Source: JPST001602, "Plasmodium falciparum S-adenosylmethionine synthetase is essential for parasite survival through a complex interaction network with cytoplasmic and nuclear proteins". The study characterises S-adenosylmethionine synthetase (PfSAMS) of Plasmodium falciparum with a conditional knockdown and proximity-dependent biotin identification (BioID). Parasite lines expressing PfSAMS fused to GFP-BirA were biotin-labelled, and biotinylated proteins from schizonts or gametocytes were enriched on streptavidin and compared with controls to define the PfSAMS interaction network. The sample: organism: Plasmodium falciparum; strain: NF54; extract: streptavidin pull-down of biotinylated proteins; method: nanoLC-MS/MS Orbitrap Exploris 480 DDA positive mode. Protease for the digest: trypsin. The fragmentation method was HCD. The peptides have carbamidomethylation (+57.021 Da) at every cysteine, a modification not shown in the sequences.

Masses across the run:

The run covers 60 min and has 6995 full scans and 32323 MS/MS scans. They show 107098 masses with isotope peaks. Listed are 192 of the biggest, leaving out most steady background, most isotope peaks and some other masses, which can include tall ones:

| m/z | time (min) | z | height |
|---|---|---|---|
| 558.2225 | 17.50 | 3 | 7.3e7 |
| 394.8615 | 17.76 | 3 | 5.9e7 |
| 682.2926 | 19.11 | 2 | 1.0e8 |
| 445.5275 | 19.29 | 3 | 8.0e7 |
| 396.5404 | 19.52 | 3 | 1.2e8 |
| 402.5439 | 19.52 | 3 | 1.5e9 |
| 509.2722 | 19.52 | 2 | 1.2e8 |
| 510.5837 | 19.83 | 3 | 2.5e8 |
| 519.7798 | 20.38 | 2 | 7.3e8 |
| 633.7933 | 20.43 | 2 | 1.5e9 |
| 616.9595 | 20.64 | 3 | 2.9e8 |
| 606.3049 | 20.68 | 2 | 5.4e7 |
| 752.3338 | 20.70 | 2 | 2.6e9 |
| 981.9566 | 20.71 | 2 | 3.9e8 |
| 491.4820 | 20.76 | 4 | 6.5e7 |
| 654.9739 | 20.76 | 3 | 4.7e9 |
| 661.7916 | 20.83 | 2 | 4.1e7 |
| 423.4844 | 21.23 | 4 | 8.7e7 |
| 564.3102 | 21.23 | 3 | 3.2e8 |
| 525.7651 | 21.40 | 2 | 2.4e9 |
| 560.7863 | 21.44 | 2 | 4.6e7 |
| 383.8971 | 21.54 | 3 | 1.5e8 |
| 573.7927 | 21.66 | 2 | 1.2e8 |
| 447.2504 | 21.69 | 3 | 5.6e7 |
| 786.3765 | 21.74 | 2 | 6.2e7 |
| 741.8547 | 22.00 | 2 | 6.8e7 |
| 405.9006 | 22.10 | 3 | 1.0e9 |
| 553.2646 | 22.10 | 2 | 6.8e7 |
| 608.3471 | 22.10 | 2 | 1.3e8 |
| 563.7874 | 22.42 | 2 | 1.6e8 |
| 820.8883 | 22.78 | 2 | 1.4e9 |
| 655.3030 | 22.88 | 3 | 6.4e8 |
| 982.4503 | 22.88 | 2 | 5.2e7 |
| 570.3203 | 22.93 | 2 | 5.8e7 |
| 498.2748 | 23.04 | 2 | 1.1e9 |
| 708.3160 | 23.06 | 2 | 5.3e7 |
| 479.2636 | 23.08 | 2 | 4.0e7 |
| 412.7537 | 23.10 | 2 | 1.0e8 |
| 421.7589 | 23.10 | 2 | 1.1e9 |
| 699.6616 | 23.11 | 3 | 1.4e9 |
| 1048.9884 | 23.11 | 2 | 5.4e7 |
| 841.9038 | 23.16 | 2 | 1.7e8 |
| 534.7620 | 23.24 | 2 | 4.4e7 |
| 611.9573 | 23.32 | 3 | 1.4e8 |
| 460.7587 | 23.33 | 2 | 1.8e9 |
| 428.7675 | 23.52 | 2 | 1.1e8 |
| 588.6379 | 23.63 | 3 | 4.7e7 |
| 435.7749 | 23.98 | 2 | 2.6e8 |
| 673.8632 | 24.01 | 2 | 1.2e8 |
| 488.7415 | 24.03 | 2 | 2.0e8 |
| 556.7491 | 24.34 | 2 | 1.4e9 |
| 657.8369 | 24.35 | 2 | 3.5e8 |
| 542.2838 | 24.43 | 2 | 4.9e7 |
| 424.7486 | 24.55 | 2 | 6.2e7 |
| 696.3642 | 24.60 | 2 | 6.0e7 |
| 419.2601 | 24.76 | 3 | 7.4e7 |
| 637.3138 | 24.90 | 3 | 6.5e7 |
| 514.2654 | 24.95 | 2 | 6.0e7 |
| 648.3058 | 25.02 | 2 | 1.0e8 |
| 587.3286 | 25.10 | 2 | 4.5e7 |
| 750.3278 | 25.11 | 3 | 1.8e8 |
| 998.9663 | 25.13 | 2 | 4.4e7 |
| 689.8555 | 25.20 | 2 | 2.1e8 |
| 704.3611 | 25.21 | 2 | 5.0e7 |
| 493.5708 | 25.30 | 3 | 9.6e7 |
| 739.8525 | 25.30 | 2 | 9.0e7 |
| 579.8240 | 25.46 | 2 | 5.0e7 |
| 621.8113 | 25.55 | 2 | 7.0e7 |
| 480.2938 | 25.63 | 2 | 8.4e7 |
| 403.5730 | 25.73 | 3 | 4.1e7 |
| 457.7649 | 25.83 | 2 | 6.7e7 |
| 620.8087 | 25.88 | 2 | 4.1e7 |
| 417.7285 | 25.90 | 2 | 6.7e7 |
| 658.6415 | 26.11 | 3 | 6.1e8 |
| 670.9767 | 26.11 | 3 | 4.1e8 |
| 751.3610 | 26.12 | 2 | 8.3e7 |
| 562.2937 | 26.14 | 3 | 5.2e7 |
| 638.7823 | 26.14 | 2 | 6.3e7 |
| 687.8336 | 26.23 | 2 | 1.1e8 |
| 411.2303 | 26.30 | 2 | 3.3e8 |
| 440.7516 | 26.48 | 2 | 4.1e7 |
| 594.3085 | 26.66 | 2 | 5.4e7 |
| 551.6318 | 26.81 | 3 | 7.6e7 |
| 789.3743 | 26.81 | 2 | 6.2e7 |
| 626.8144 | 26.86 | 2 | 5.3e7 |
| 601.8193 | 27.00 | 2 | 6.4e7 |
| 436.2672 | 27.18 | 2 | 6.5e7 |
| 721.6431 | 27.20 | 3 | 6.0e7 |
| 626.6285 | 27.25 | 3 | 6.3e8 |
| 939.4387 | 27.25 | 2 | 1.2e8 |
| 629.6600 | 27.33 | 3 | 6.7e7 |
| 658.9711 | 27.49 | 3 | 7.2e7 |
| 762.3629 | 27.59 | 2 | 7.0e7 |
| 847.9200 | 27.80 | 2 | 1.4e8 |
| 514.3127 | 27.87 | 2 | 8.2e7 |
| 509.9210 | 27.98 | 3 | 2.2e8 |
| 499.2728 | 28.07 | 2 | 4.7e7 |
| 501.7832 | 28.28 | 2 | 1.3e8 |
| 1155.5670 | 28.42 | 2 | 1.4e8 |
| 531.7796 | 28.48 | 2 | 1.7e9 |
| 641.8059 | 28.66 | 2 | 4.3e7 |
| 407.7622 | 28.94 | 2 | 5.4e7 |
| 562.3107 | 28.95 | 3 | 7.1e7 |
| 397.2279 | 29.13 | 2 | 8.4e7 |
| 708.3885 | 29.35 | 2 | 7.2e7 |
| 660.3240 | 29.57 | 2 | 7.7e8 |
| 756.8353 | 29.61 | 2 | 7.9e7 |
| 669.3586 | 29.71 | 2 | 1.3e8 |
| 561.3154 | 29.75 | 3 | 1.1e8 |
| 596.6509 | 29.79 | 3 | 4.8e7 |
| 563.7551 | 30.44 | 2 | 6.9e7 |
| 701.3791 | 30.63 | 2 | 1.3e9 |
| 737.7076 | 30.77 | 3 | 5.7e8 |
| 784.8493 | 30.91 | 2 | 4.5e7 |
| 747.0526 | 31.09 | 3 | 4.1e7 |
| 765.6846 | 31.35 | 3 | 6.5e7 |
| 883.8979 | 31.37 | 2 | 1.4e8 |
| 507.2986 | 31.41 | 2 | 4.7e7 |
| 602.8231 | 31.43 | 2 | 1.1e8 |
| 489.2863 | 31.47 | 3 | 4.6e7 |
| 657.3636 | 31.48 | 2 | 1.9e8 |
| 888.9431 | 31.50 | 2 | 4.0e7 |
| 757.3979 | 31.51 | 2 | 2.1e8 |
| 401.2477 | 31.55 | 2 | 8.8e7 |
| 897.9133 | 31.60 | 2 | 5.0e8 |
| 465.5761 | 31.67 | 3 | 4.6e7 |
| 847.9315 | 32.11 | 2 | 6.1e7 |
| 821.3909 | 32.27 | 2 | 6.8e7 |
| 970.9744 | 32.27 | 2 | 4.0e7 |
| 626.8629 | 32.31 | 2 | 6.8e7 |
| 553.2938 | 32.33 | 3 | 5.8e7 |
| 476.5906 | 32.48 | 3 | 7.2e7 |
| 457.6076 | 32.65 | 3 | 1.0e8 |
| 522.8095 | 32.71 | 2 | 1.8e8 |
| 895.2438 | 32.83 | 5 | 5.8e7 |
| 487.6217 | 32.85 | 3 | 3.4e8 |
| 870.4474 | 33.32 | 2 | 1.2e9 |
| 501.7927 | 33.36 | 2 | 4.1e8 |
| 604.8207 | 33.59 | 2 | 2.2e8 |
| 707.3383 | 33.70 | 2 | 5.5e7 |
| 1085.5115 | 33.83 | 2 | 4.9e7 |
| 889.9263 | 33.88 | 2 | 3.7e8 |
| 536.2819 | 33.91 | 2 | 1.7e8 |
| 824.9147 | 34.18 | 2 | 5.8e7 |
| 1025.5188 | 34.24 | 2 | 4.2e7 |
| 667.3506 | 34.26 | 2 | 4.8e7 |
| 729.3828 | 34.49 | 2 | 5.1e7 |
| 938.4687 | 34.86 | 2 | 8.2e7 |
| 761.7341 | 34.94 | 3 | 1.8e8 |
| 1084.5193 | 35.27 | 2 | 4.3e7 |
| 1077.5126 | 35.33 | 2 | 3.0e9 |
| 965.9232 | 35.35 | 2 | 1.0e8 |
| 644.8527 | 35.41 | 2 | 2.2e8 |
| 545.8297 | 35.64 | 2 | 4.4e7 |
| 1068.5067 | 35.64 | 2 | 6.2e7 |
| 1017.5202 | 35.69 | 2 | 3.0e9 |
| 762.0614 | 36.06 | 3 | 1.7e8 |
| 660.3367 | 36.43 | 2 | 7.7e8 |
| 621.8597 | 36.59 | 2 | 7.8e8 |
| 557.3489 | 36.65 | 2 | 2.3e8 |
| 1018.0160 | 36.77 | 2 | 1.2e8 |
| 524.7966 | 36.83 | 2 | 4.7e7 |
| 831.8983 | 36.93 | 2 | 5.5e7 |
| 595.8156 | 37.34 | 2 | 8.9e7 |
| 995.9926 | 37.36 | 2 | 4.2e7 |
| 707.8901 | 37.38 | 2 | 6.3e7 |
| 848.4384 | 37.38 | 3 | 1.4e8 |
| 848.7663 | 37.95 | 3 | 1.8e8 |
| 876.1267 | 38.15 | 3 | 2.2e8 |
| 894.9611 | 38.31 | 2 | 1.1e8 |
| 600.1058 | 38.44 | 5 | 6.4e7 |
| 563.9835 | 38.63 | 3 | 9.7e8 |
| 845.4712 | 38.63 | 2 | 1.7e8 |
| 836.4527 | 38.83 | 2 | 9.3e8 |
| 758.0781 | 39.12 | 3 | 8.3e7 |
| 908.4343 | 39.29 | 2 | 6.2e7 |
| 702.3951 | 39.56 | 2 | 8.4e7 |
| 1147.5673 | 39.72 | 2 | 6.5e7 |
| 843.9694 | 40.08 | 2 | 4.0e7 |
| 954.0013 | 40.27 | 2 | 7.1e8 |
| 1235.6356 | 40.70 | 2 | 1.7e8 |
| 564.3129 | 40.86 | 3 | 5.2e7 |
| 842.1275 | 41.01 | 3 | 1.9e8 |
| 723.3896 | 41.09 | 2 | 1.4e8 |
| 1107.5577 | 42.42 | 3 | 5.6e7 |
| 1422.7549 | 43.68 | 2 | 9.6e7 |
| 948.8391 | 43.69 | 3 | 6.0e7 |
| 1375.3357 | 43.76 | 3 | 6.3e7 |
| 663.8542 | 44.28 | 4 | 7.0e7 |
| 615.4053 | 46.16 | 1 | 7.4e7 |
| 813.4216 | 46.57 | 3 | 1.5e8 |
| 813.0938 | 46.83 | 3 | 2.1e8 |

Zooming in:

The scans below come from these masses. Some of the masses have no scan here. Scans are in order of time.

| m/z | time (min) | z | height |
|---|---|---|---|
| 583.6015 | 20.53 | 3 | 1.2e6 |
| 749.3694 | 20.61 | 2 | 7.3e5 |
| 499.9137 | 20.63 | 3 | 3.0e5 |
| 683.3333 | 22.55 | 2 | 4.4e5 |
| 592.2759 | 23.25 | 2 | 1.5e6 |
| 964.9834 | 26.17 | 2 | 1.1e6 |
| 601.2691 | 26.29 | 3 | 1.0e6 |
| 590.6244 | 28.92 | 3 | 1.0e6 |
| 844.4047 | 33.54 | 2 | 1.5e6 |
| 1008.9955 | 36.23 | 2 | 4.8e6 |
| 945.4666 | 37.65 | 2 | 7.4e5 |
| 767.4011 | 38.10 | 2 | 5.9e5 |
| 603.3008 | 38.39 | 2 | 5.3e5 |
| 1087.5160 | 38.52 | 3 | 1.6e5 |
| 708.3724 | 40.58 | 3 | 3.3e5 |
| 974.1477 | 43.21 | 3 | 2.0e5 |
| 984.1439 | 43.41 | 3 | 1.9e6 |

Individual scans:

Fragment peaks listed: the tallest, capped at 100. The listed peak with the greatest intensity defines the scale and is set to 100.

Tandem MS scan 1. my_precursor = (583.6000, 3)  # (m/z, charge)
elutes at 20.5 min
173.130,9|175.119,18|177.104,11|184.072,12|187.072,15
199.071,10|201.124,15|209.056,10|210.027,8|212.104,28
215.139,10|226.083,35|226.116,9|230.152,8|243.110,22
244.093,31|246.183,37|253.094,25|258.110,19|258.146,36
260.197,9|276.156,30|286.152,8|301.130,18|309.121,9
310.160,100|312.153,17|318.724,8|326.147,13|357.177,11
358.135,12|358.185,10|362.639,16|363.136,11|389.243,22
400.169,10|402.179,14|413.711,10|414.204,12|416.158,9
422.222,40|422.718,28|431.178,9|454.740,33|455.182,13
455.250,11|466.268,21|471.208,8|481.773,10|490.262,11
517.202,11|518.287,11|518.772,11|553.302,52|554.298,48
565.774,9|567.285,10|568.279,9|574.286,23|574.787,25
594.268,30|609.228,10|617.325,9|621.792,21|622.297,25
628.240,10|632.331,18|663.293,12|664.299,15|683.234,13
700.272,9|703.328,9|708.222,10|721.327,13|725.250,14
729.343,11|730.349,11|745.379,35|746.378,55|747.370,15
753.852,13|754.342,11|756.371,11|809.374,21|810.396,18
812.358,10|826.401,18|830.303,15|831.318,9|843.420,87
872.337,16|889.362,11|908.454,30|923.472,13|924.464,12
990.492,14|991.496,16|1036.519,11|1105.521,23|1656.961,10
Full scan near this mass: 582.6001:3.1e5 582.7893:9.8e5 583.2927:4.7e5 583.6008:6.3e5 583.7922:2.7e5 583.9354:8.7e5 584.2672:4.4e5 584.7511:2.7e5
Peak labels: 276.156 [y2] | 389.243 [y3] | 518.287 [y4] | 632.331 [y5] | 746.378 [y6] | 843.420 [y7] | 422.222 [y7++] | 990.492 [y8] | 1105.521 [y9] | 621.792 [y10++] | 703.328 [y11++] | 753.852 [y12++] | 243.110 [b2] | 258.146 [y2-H2O] | 729.343 [y6-NH3] | 826.401 [y7-NH3] | 413.711 [y7-NH3++] | 809.374 [y13-NH3++] | 226.083 [b2-NH3] | 326.147 [b3-H2O] | 889.362 [b7-NH3] | 357.177 [NEI internal] | 358.135 [NNE internal] | 402.179 [TYH internal] | 416.158 [YHD internal] | 568.279 [PNNEI internal] | 622.297 [y10++ M+1] | 991.496 [y8 M+1]
Ranking: {"NQTYHDFPNNEIEK": "99%"}

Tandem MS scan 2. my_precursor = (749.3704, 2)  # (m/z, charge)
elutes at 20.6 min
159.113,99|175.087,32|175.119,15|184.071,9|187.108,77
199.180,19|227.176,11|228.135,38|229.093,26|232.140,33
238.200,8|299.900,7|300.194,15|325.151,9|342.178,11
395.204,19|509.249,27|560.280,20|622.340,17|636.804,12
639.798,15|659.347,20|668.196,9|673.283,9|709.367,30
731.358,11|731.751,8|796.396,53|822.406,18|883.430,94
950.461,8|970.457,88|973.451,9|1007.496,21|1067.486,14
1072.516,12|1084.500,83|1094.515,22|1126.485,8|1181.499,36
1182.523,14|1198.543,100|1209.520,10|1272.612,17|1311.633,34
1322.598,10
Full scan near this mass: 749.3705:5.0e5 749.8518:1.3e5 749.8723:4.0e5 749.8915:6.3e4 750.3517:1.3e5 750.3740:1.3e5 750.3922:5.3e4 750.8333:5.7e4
Peak labels: 175.119 [y1] | 232.140 [y2] | 395.204 [y3] | 509.249 [y4] | 622.340 [y5] | 709.367 [y6] | 796.396 [y7] | 883.430 [y8] | 970.457 [y9] | 1084.500 [y10] | 1198.543 [y11] | 1311.633 [y12] | 187.108 [b2] | 300.194 [b3] | 1067.486 [y10-NH3] | 159.113 [a2] | 228.135 [IN internal] | 229.093 [NN internal] | 342.178 [INN internal]
Ranking: {"SVINNSSSSINYGR": "99%"}

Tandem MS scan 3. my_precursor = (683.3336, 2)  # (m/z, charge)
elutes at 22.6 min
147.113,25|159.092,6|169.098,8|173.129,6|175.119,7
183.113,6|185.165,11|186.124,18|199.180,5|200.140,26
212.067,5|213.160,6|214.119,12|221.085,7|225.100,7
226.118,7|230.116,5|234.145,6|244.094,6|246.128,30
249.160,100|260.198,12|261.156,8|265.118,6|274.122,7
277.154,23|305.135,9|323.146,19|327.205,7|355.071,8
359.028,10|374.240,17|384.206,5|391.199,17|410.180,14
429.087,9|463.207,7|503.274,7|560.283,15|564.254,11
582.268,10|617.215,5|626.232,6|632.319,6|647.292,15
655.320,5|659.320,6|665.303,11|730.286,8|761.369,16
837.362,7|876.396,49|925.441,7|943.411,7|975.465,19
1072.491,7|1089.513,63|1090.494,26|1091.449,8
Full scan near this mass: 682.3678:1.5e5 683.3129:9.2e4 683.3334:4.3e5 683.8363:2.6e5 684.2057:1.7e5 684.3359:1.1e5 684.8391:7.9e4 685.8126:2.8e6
Peak labels: 147.113 [y1] | 260.198 [y2] | 374.240 [y3] | 503.274 [y4] | 632.319 [y5] | 761.369 [y6] | 876.396 [y7] | 975.465 [y8] | 1089.513 [y9] | 277.154 [b2] | 391.199 [b3] | 1072.491 [y9-NH3] | 249.160 [a2] | 186.124 [NV-CO internal] | 214.119 [NV internal] | 244.094 [EN internal] | 327.205 [INV internal]
Ranking: {"YINVDEEENIK": "99%"}

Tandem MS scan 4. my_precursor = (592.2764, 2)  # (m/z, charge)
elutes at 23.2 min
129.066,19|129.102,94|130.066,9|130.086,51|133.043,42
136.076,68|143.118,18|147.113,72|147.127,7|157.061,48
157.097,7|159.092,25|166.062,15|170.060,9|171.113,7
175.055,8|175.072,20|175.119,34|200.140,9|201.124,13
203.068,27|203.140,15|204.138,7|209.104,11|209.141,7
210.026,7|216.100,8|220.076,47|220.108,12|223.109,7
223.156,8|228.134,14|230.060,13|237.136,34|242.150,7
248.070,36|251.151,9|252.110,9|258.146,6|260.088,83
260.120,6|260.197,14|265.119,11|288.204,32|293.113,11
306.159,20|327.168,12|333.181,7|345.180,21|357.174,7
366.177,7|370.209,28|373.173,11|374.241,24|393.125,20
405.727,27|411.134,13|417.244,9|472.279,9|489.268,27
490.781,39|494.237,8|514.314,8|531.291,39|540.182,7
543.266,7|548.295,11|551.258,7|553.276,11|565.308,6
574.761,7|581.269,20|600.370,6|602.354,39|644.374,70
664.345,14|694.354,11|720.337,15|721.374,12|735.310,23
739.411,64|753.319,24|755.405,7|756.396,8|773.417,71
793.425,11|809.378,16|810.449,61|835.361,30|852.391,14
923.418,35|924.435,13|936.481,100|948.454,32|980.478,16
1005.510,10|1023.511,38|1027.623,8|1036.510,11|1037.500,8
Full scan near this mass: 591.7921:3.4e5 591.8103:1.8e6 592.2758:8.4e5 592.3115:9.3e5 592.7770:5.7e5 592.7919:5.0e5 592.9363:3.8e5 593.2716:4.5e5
Peak labels: 175.119 [y1] | 288.204 [y2] | 417.244 [y3] | 531.291 [y4] | 644.374 [y5] | 773.417 [y6] | 936.481 [y7] | 1023.511 [y8] | 248.070 [b2] | 411.134 [b3] | 540.182 [b4] | 755.405 [y6-H2O] | 756.396 [y6-NH3] | 1005.510 [y8-H2O] | 230.060 [b2-H2O] | 393.125 [b3-H2O] | 133.043 [a1] | 220.076 [a2] | 136.076 [imm Y]
Ranking: {"CSYELNEIR": "99%"}

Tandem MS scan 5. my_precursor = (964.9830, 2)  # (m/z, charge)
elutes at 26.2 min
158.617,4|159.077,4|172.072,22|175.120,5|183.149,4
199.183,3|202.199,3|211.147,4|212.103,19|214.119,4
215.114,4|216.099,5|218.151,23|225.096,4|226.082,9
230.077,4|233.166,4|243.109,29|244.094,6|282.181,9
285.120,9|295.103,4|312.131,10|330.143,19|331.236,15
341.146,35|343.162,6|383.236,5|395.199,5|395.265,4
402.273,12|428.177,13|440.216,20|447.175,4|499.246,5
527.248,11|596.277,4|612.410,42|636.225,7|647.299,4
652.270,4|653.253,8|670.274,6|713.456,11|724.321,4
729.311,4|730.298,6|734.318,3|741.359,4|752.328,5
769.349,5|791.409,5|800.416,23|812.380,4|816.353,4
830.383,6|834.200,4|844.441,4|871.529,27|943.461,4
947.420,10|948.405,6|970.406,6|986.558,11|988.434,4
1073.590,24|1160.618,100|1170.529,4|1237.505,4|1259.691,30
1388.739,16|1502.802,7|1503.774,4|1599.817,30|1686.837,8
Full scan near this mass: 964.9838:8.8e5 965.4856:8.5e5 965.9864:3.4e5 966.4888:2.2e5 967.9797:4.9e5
Peak labels: 218.151 [y2] | 331.236 [y3] | 402.273 [y4] | 612.410 [y6] | 713.456 [y7] | 871.529 [y9] | 986.558 [y10] | 1073.590 [y11] | 1160.618 [y12] | 1259.691 [y13] | 1388.739 [y14] | 1599.817 [y16] | 800.416 [y16++] | 1686.837 [y17] | 172.072 [b2] | 243.109 [b3] | 330.143 [b4] | 670.274 [b7] | 769.349 [b8] | 791.409 [y16-H2O++] | 225.096 [b3-H2O] | 226.082 [b3-NH3] | 312.131 [b4-H2O] | 652.270 [b7-H2O] | 653.253 [b7-NH3] | 752.328 [b8-NH3] | 215.114 [a3] | 741.359 [a8] | 159.077 [AS internal] | 183.149 [PL-CO internal] | 211.147 [PL internal] | 212.103 [PN internal] | 216.099 [GAS internal] | 244.094 [NE internal] | 282.181 [PLA internal] | 341.146 [PNE internal] | 343.162 [NEV internal] | 395.265 [PLAI internal] | 428.177 [SPNE internal] | 440.216 [PNEV internal] | 527.248 [PNEVS internal]
Ranking: {"NGASPNEVSSDGTTPLAIAK": "99%"}

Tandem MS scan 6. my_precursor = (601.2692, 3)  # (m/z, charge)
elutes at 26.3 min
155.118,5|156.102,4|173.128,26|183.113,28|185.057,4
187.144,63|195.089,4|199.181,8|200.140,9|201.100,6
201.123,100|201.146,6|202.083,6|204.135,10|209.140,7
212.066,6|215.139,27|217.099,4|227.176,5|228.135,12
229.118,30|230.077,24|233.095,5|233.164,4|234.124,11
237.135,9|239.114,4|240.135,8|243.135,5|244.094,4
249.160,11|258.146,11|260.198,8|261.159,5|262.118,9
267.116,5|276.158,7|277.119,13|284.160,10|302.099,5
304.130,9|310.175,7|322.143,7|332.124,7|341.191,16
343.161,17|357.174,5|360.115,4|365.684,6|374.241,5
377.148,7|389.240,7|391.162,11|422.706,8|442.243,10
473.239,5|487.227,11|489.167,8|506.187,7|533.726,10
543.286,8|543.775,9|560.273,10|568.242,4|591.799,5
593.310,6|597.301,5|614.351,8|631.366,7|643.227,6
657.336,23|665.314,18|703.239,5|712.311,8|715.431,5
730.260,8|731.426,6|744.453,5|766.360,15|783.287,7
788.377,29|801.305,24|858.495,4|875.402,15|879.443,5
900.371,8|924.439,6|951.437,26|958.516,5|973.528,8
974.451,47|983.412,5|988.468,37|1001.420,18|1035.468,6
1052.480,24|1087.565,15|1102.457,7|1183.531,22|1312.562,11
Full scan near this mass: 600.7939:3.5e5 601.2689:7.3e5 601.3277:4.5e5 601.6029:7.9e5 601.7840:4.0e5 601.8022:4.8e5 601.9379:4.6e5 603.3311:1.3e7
Peak labels: 204.135 [y2] | 341.191 [y3] | 442.243 [y4] | 543.286 [y5] | 657.336 [y6] | 788.377 [y7] | 951.437 [y8] | 1052.480 [y9] | 1183.531 [y10] | 1312.562 [y11] | 229.118 [b2] | 343.161 [b3] | 1035.468 [y9-NH3] | 201.123 [a2] | 377.148 [DNF internal] | 391.162 [NFE internal] | 506.187 [DNFE internal]
Ranking: {"IDNFEMTYMNTTHGK": "99%"}
Probable second peptide in the scan: INDNIEIIEK, 2+, precursor 600.83. Ions: 228.135 [b2] | 276.158 [y2] | 389.240 [y3] | 631.366 [y5] | 744.453 [y6] | 858.495 [y7] | 1087.565 [y9]

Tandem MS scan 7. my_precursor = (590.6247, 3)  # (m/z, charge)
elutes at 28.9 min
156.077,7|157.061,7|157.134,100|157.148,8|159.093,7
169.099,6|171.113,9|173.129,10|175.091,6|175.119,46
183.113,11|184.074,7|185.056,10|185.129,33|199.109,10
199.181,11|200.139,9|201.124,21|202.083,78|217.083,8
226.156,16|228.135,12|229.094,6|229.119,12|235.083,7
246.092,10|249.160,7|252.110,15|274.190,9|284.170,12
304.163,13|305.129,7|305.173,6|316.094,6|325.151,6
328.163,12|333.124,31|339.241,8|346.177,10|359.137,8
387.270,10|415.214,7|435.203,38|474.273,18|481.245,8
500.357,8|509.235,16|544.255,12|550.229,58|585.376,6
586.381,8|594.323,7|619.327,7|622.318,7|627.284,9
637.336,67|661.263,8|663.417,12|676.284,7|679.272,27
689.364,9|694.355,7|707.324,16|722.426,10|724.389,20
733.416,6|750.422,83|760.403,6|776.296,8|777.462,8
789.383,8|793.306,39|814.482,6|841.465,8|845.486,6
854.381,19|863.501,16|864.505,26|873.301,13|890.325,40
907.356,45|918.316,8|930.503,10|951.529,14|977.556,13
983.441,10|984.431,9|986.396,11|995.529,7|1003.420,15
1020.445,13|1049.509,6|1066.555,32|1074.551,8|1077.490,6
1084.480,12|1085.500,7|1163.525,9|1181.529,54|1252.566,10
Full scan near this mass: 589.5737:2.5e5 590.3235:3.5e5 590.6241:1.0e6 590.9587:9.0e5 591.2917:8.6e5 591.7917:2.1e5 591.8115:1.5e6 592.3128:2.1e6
Peak labels: 175.119 [y1] | 304.163 [y2] | 435.203 [y3] | 550.229 [y4] | 679.272 [y5] | 793.306 [y6] | 907.356 [y7] | 1020.445 [y8] | 226.156 [b2] | 474.273 [b4] | 637.336 [b5] | 750.422 [b6] | 863.501 [b7] | 977.556 [b8] | 661.263 [y5-H2O] | 776.296 [y6-NH3] | 890.325 [y7-NH3] | 1003.420 [y8-NH3] | 619.327 [b5-H2O] | 845.486 [b7-H2O] | 1074.551 [b9-NH3] | 722.426 [a6] | 346.177 [PTF internal]
Ranking: {"KPTFYILNNEDMER": "99%"}
Probable second peptide in the scan: ALSNMAPTEFYEMHK, 3+, precursor 590.27. Ions: 185.129 [b2] | 284.170 [y2] | 415.214 [y3] | 544.255 [y4] | 707.324 [y5] | 1084.480 [y8] | 1181.529 [y9] | 1252.566 [y10]

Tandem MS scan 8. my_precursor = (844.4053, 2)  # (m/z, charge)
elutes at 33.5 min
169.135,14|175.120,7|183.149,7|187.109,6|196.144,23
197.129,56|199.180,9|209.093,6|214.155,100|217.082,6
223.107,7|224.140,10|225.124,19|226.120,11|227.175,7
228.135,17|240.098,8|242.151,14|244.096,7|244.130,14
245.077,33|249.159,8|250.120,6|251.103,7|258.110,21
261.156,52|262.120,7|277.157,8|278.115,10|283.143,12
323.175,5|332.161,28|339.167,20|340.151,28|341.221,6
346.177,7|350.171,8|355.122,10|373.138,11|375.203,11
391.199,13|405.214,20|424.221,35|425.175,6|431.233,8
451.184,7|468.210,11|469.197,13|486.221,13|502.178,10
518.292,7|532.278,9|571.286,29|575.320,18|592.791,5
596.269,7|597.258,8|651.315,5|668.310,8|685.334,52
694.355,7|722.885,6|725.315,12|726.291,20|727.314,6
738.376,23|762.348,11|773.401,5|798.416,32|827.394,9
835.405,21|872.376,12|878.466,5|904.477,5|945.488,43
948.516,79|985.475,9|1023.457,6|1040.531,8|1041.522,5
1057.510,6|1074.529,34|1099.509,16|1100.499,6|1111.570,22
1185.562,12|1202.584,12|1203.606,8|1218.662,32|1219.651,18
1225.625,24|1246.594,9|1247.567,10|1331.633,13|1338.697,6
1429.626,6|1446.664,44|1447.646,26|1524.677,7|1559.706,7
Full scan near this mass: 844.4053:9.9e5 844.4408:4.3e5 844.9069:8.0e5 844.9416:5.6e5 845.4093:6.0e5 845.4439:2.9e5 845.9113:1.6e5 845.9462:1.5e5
Peak labels: 261.156 [y2] | 424.221 [y3] | 571.286 [y4] | 685.334 [y5] | 798.416 [y6] | 945.488 [y7] | 1074.529 [y8] | 1202.584 [y9] | 1331.633 [y10] | 1446.664 [y11] | 242.151 [b2] | 486.221 [b4] | 244.130 [y2-NH3] | 668.310 [y5-NH3] | 391.199 [y6-NH3++] | 1057.510 [y8-NH3] | 1185.562 [y9-NH3] | 592.791 [y9-H2O++] | 1429.626 [y11-NH3] | 224.140 [b2-H2O] | 225.124 [b2-NH3] | 339.167 [b3-H2O] | 340.151 [b3-NH3] | 468.210 [b4-H2O] | 469.197 [b4-NH3] | 596.269 [b5-H2O] | 597.258 [b5-NH3] | 725.315 [b6-H2O] | 726.291 [b6-NH3] | 872.376 [b7-H2O] | 985.475 [b8-H2O] | 1099.509 [b9-H2O] | 1100.499 [b9-NH3] | 1247.567 [b10-NH3] | 1524.677 [b12-NH3] | 214.155 [a2] | 835.405 [prec-H2O++] | 217.082 [DE-CO internal] | 228.135 [LN internal] | 240.098 [EQ-H2O internal] | 245.077 [DE internal] | 250.120 [YN-CO internal] | 258.110 [EQ internal] | 262.120 [NF internal] | 278.115 [YN internal] | 373.138 [DEQ internal] | 375.203 [FLN internal] | 502.178 [DEQE internal]
Ranking: {"QIDEQEFLNFYNK": "99%"}
Probable second peptide in the scan: VSYLNYPIYGIGSNK, 2+, precursor 844.44. Ions: 187.109 [b2] | 350.171 [b3] | 405.214 [y4] | 518.292 [y5] | 575.320 [y6] | 738.376 [y7] | 948.516 [y9] | 1225.625 [y11]

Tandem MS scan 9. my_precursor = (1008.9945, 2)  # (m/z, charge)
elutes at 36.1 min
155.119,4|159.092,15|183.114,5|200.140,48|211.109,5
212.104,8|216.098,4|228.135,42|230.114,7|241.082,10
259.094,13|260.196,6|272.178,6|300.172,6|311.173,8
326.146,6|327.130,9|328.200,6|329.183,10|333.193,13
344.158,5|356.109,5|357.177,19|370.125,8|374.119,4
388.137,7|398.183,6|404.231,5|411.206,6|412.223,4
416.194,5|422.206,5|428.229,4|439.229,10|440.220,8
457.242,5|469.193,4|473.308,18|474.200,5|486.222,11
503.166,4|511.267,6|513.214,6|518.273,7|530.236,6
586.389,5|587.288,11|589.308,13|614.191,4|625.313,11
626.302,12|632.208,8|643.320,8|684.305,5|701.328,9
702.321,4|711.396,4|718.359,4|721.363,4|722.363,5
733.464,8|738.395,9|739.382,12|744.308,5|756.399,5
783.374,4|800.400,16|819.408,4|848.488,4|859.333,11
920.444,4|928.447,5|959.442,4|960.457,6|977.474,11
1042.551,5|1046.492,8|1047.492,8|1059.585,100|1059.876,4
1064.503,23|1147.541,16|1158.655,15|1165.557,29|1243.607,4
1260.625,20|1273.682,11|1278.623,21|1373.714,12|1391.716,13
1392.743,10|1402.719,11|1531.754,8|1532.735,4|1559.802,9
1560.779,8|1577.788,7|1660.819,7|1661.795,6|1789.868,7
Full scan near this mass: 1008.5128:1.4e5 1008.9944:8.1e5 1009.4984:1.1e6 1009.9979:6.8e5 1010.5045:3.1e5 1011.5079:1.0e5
Peak labels: 260.196 [y2] | 473.308 [y4] | 586.389 [y5] | 733.464 [y6] | 848.488 [y7] | 1059.585 [y9] | 1158.655 [y10] | 1273.682 [y11] | 1402.719 [y12] | 1531.754 [y13] | 1660.819 [y14] | 1789.868 [y15] | 228.135 [b2] | 357.177 [b3] | 486.222 [b4] | 744.308 [b6] | 859.333 [b7] | 1042.551 [y9-NH3] | 211.109 [b2-NH3] | 469.193 [b4-NH3] | 200.140 [a2] | 329.183 [a3] | 311.173 [VPN internal] | 327.130 [PND internal] | 356.109 [EED-H2O internal] | 370.125 [EEE-H2O internal] | 374.119 [EED internal] | 388.137 [EEE internal] | 474.200 [PNDF internal] | 503.166 [EEED internal] | 587.288 [PNDFI internal] | 701.328 [PNDFIN internal]
Ranking: {"NIEEEEDVPNDFINVIK": "99%"}

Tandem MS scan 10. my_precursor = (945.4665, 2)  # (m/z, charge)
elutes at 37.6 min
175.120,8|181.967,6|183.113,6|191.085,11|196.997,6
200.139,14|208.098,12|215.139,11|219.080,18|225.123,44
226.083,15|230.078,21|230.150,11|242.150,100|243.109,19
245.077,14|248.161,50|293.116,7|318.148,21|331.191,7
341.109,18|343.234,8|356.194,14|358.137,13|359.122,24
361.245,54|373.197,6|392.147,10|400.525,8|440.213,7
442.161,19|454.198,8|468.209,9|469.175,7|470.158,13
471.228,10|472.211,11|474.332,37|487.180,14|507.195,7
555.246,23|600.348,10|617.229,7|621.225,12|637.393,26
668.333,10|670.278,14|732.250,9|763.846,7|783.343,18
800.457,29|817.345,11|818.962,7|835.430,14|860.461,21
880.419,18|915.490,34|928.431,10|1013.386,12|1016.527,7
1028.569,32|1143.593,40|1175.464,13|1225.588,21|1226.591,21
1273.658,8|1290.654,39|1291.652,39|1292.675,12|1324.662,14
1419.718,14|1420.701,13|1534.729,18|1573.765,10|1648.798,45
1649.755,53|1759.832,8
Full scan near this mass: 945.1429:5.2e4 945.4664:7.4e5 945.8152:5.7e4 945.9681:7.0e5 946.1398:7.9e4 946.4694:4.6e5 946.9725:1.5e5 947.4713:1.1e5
Peak labels: 248.161 [y2] | 361.245 [y3] | 474.332 [y4] | 637.393 [y5] | 800.457 [y6] | 915.490 [y7] | 1028.569 [y8] | 1143.593 [y9] | 1290.654 [y10] | 1419.718 [y11] | 1534.729 [y12] | 1648.798 [y13] | 242.150 [b2] | 356.194 [b3] | 471.228 [b4] | 230.150 [y2-H2O] | 343.234 [y3-H2O] | 1273.658 [y10-NH3] | 1759.832 [y14-NH3] | 880.419 [y14-NH3++] | 225.123 [b2-NH3] | 454.198 [b4-NH3] | 215.139 [IT internal] | 230.078 [ND internal] | 243.109 [QN internal] | 245.077 [DE internal] | 341.109 [NDE-H2O internal] | 358.137 [QND internal] | 359.122 [NDE internal] | 392.147 [DEF internal] | 442.161 [DYY internal] | 487.180 [QNDE internal] | 555.246 [LDYY internal] | 1291.652 [y10 M+1]
Ranking: {"IQNDEFDLDYYIITK": "99%"}

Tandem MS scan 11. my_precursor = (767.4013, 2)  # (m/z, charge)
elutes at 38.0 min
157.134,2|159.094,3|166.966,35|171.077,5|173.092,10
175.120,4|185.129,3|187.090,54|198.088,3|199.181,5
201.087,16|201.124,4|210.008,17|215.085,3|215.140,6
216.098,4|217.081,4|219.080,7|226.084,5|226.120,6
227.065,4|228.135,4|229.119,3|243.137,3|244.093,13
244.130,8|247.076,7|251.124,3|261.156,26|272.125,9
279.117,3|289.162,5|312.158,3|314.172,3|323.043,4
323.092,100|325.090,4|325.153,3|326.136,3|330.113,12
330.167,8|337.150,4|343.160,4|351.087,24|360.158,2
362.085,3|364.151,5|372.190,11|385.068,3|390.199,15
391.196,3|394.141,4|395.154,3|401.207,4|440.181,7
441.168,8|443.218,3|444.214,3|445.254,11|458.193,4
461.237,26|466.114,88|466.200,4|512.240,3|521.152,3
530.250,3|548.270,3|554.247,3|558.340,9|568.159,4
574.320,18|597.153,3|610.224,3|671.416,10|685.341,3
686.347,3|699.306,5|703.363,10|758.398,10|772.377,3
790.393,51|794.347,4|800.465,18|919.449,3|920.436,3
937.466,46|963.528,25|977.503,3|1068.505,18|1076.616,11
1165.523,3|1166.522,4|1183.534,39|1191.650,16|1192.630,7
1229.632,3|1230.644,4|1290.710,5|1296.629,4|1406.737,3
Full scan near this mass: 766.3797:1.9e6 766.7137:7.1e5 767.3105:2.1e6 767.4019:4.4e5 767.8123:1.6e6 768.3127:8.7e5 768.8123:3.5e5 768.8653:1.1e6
Peak labels: 175.120 [y1] | 289.162 [y2] | 445.254 [y4] | 558.340 [y5] | 671.416 [y6] | 800.465 [y7] | 963.528 [y8] | 1076.616 [y9] | 1191.650 [y10] | 1290.710 [y11] | 703.363 [y12++] | 244.093 [b2] | 343.160 [b3] | 458.193 [b4] | 226.084 [b2-H2O] | 227.065 [b2-NH3] | 325.153 [b3-H2O] | 326.136 [b3-NH3] | 440.181 [b4-H2O] | 441.168 [b4-NH3] | 554.247 [b5-NH3] | 216.098 [a2] | 758.398 [prec-H2O++]
Ranking: {"QDVDLYEILGVNR": "99%"}

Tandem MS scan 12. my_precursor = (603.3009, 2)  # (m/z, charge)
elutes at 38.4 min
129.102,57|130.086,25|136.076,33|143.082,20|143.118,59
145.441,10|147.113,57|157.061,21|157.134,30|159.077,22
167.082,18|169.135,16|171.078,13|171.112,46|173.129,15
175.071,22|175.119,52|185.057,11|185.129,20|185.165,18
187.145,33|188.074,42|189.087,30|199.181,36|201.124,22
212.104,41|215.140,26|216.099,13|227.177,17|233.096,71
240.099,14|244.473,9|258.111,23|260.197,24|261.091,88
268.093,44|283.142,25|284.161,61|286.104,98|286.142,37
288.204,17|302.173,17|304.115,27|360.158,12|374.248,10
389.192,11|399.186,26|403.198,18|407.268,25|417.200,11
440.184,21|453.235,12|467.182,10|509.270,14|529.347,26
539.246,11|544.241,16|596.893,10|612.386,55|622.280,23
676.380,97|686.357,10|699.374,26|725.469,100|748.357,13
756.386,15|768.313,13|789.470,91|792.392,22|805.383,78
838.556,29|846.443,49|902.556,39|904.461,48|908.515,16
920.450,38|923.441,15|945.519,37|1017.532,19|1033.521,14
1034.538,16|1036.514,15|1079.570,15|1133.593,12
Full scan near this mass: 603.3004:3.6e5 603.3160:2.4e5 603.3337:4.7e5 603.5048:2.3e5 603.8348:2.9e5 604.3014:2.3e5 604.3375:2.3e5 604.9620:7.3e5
Peak labels: 147.113 [y1] | 260.197 [y2] | 407.268 [y3] | 699.374 [y5] | 846.443 [y6] | 945.519 [y7] | 261.091 [b2] | 360.158 [b3] | 129.102 [y1-H2O] | 130.086 [y1-NH3] | 233.096 [a2] | 136.076 [imm Y]
Ranking: {"MEVFYEFLK": "99%"}

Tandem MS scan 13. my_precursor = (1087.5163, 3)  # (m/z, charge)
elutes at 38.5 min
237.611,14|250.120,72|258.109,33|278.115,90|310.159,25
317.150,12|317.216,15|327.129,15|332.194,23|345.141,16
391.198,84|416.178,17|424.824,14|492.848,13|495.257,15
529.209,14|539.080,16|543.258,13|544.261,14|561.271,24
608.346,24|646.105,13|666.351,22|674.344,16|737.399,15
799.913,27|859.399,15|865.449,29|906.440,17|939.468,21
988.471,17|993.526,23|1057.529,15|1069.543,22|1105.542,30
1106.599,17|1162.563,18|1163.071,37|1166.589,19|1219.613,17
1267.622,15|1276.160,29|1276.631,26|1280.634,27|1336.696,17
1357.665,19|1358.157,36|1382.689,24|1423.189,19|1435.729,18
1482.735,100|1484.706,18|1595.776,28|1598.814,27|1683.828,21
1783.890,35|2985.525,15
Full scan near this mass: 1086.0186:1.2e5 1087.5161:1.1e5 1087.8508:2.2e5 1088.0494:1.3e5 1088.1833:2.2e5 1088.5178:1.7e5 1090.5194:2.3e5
Peak labels: 332.194 [y3] | 495.257 [y4] | 608.346 [y5] | 865.449 [y7] | 993.526 [y8] | 1106.599 [y9] | 1336.696 [y11] | 1435.729 [y12] | 1598.814 [y13] | 799.913 [y13++] | 1105.542 [y16++] | 1162.563 [y17++] | 1357.665 [y20++] | 1423.189 [y21++] | 345.141 [b4] | 416.178 [b5] | 1267.622 [y19-NH3++] | 327.129 [b4-H2O] | 529.209 [b6-H2O] | 258.109 [AGE internal] | 391.198 [YNI internal] | 1163.071 [y17++ M+1] | 1358.157 [y20++ M+1]
Ranking: {"SAGEAMYNINK(+226.08)QEYVDDLKQELYNAK": "90%"}

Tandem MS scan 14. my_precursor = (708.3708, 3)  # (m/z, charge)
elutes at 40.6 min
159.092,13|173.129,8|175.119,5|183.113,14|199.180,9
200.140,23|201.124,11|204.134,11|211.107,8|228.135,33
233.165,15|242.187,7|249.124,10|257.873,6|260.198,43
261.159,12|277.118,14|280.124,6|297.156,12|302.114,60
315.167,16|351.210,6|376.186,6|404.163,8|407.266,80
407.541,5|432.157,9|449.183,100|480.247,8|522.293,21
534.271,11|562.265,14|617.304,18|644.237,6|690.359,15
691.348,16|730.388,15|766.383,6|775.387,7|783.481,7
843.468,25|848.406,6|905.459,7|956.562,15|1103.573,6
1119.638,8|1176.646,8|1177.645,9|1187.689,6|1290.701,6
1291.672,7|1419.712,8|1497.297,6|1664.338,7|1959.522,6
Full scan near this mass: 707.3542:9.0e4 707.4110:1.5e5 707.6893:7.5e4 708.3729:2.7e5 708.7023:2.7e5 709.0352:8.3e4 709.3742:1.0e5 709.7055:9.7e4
Peak labels: 204.134 [y2] | 480.247 [y4] | 617.304 [y5] | 730.388 [y6] | 843.468 [y7] | 956.562 [y8] | 1119.638 [y9] | 1176.646 [y10] | 1290.701 [y11] | 1419.712 [y12] | 228.135 [b2] | 315.167 [b3] | 766.383 [y13-NH3++] | 211.107 [b2-NH3] | 297.156 [b3-H2O] | 200.140 [a2] | 1177.645 [y10 M+1]
Ranking: {"LNSLFEENGYILLHEFGK": "99%"}

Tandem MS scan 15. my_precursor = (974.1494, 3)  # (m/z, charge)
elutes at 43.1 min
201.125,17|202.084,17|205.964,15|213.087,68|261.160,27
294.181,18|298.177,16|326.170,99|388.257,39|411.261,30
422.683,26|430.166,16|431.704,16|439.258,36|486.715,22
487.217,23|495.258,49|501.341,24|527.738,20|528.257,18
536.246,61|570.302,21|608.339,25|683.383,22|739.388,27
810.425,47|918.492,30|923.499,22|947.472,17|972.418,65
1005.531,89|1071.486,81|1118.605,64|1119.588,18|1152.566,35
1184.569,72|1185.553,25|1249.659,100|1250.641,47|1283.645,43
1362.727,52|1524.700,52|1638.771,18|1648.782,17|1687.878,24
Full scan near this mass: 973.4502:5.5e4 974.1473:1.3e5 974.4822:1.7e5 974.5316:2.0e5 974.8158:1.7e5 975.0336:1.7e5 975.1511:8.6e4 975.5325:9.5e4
Peak labels: 294.181 [y2] | 495.258 [y4] | 608.339 [y5] | 739.388 [y6] | 810.425 [y7] | 923.499 [y8] | 1152.566 [y10] | 1524.700 [y14] | 528.257 [b4] | 422.683 [b7++] | 972.418 [b8] | 486.715 [b8++] | 1071.486 [b9] | 536.246 [b9++] | 1184.569 [b10] | 1283.645 [b11] | 527.738 [b9-NH3++] | 201.125 [IS internal] | 202.084 [SN internal] | 487.217 [b8++ M+1]
Ranking: {"HYNISNDQVLVIGDAENDIAMLSNFK": "99%"}
Probable second peptide in the scan: LFPDIIMISSTNDIIQK, 2+, precursor 974.53. Ions: 261.160 [b2] | 388.257 [y3] | 501.341 [y4] | 918.492 [y8] | 1118.605 [y10] | 1362.727 [y12]

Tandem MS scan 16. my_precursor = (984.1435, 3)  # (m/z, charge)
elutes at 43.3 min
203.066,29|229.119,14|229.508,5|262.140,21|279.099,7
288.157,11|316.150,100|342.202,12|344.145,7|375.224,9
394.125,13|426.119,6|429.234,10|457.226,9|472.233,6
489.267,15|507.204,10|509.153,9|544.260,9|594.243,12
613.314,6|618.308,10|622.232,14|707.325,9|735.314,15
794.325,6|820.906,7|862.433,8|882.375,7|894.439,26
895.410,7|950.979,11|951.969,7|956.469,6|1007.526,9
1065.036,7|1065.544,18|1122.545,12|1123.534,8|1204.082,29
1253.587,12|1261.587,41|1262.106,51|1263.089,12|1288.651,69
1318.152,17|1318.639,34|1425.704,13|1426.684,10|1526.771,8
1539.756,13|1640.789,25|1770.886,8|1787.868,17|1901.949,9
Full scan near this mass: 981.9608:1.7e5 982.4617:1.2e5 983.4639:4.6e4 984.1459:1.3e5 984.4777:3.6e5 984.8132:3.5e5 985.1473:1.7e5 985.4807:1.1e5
Peak labels: 262.140 [y2] | 375.224 [y3] | 489.267 [y4] | 618.308 [y5] | 862.433 [y7] | 1288.651 [y11] | 1425.704 [y12] | 1539.756 [y13] | 1640.789 [y14] | 820.906 [y14++] | 1787.868 [y15] | 894.439 [y15++] | 950.979 [y16++] | 1007.526 [y17++] | 1065.036 [y18++] | 1122.545 [y19++] | 1204.082 [y20++] | 1261.587 [y21++] | 1318.152 [y22++] | 203.066 [b2] | 316.150 [b3] | 429.234 [b4] | 544.260 [b5] | 707.325 [b6] | 472.233 [y4-NH3] | 288.157 [a3] | 229.119 [DI internal] | 279.099 [DY internal] | 342.202 [DII internal] | 344.145 [DDL internal] | 394.125 [DYD internal] | 457.226 [DIID internal] | 509.153 [DYDD internal]
Ranking: {"SDIIDYDDLLFTNHPSIELMENLDK": "99%"}

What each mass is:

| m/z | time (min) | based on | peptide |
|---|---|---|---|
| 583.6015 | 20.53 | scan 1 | NQTYHDFPNNEIEK |
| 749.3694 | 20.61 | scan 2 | SVINNSSSSINYGR |
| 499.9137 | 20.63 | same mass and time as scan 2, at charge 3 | SVINNSSSSINYGR |
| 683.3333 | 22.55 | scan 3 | YINVDEEENIK |
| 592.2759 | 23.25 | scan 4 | CSYELNEIR |
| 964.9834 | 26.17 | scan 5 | NGASPNEVSSDGTTPLAIAK |
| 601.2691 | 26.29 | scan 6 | IDNFEMTYMNTTHGK |
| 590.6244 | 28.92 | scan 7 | KPTFYILNNEDMER |
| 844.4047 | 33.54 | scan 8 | QIDEQEFLNFYNK |
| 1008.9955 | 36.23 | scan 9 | NIEEEEDVPNDFINVIK |
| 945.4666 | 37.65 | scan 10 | IQNDEFDLDYYIITK |
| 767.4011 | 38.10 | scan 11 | QDVDLYEILGVNR |
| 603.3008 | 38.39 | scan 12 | MEVFYEFLK |
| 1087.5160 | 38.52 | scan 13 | SAGEAMYNINK(+226.08)QEYVDDLKQELYNAK |
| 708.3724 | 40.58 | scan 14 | LNSLFEENGYILLHEFGK |
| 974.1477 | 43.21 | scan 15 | HYNISNDQVLVIGDAENDIAMLSNFK |
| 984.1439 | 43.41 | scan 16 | SDIIDYDDLLFTNHPSIELMENLDK |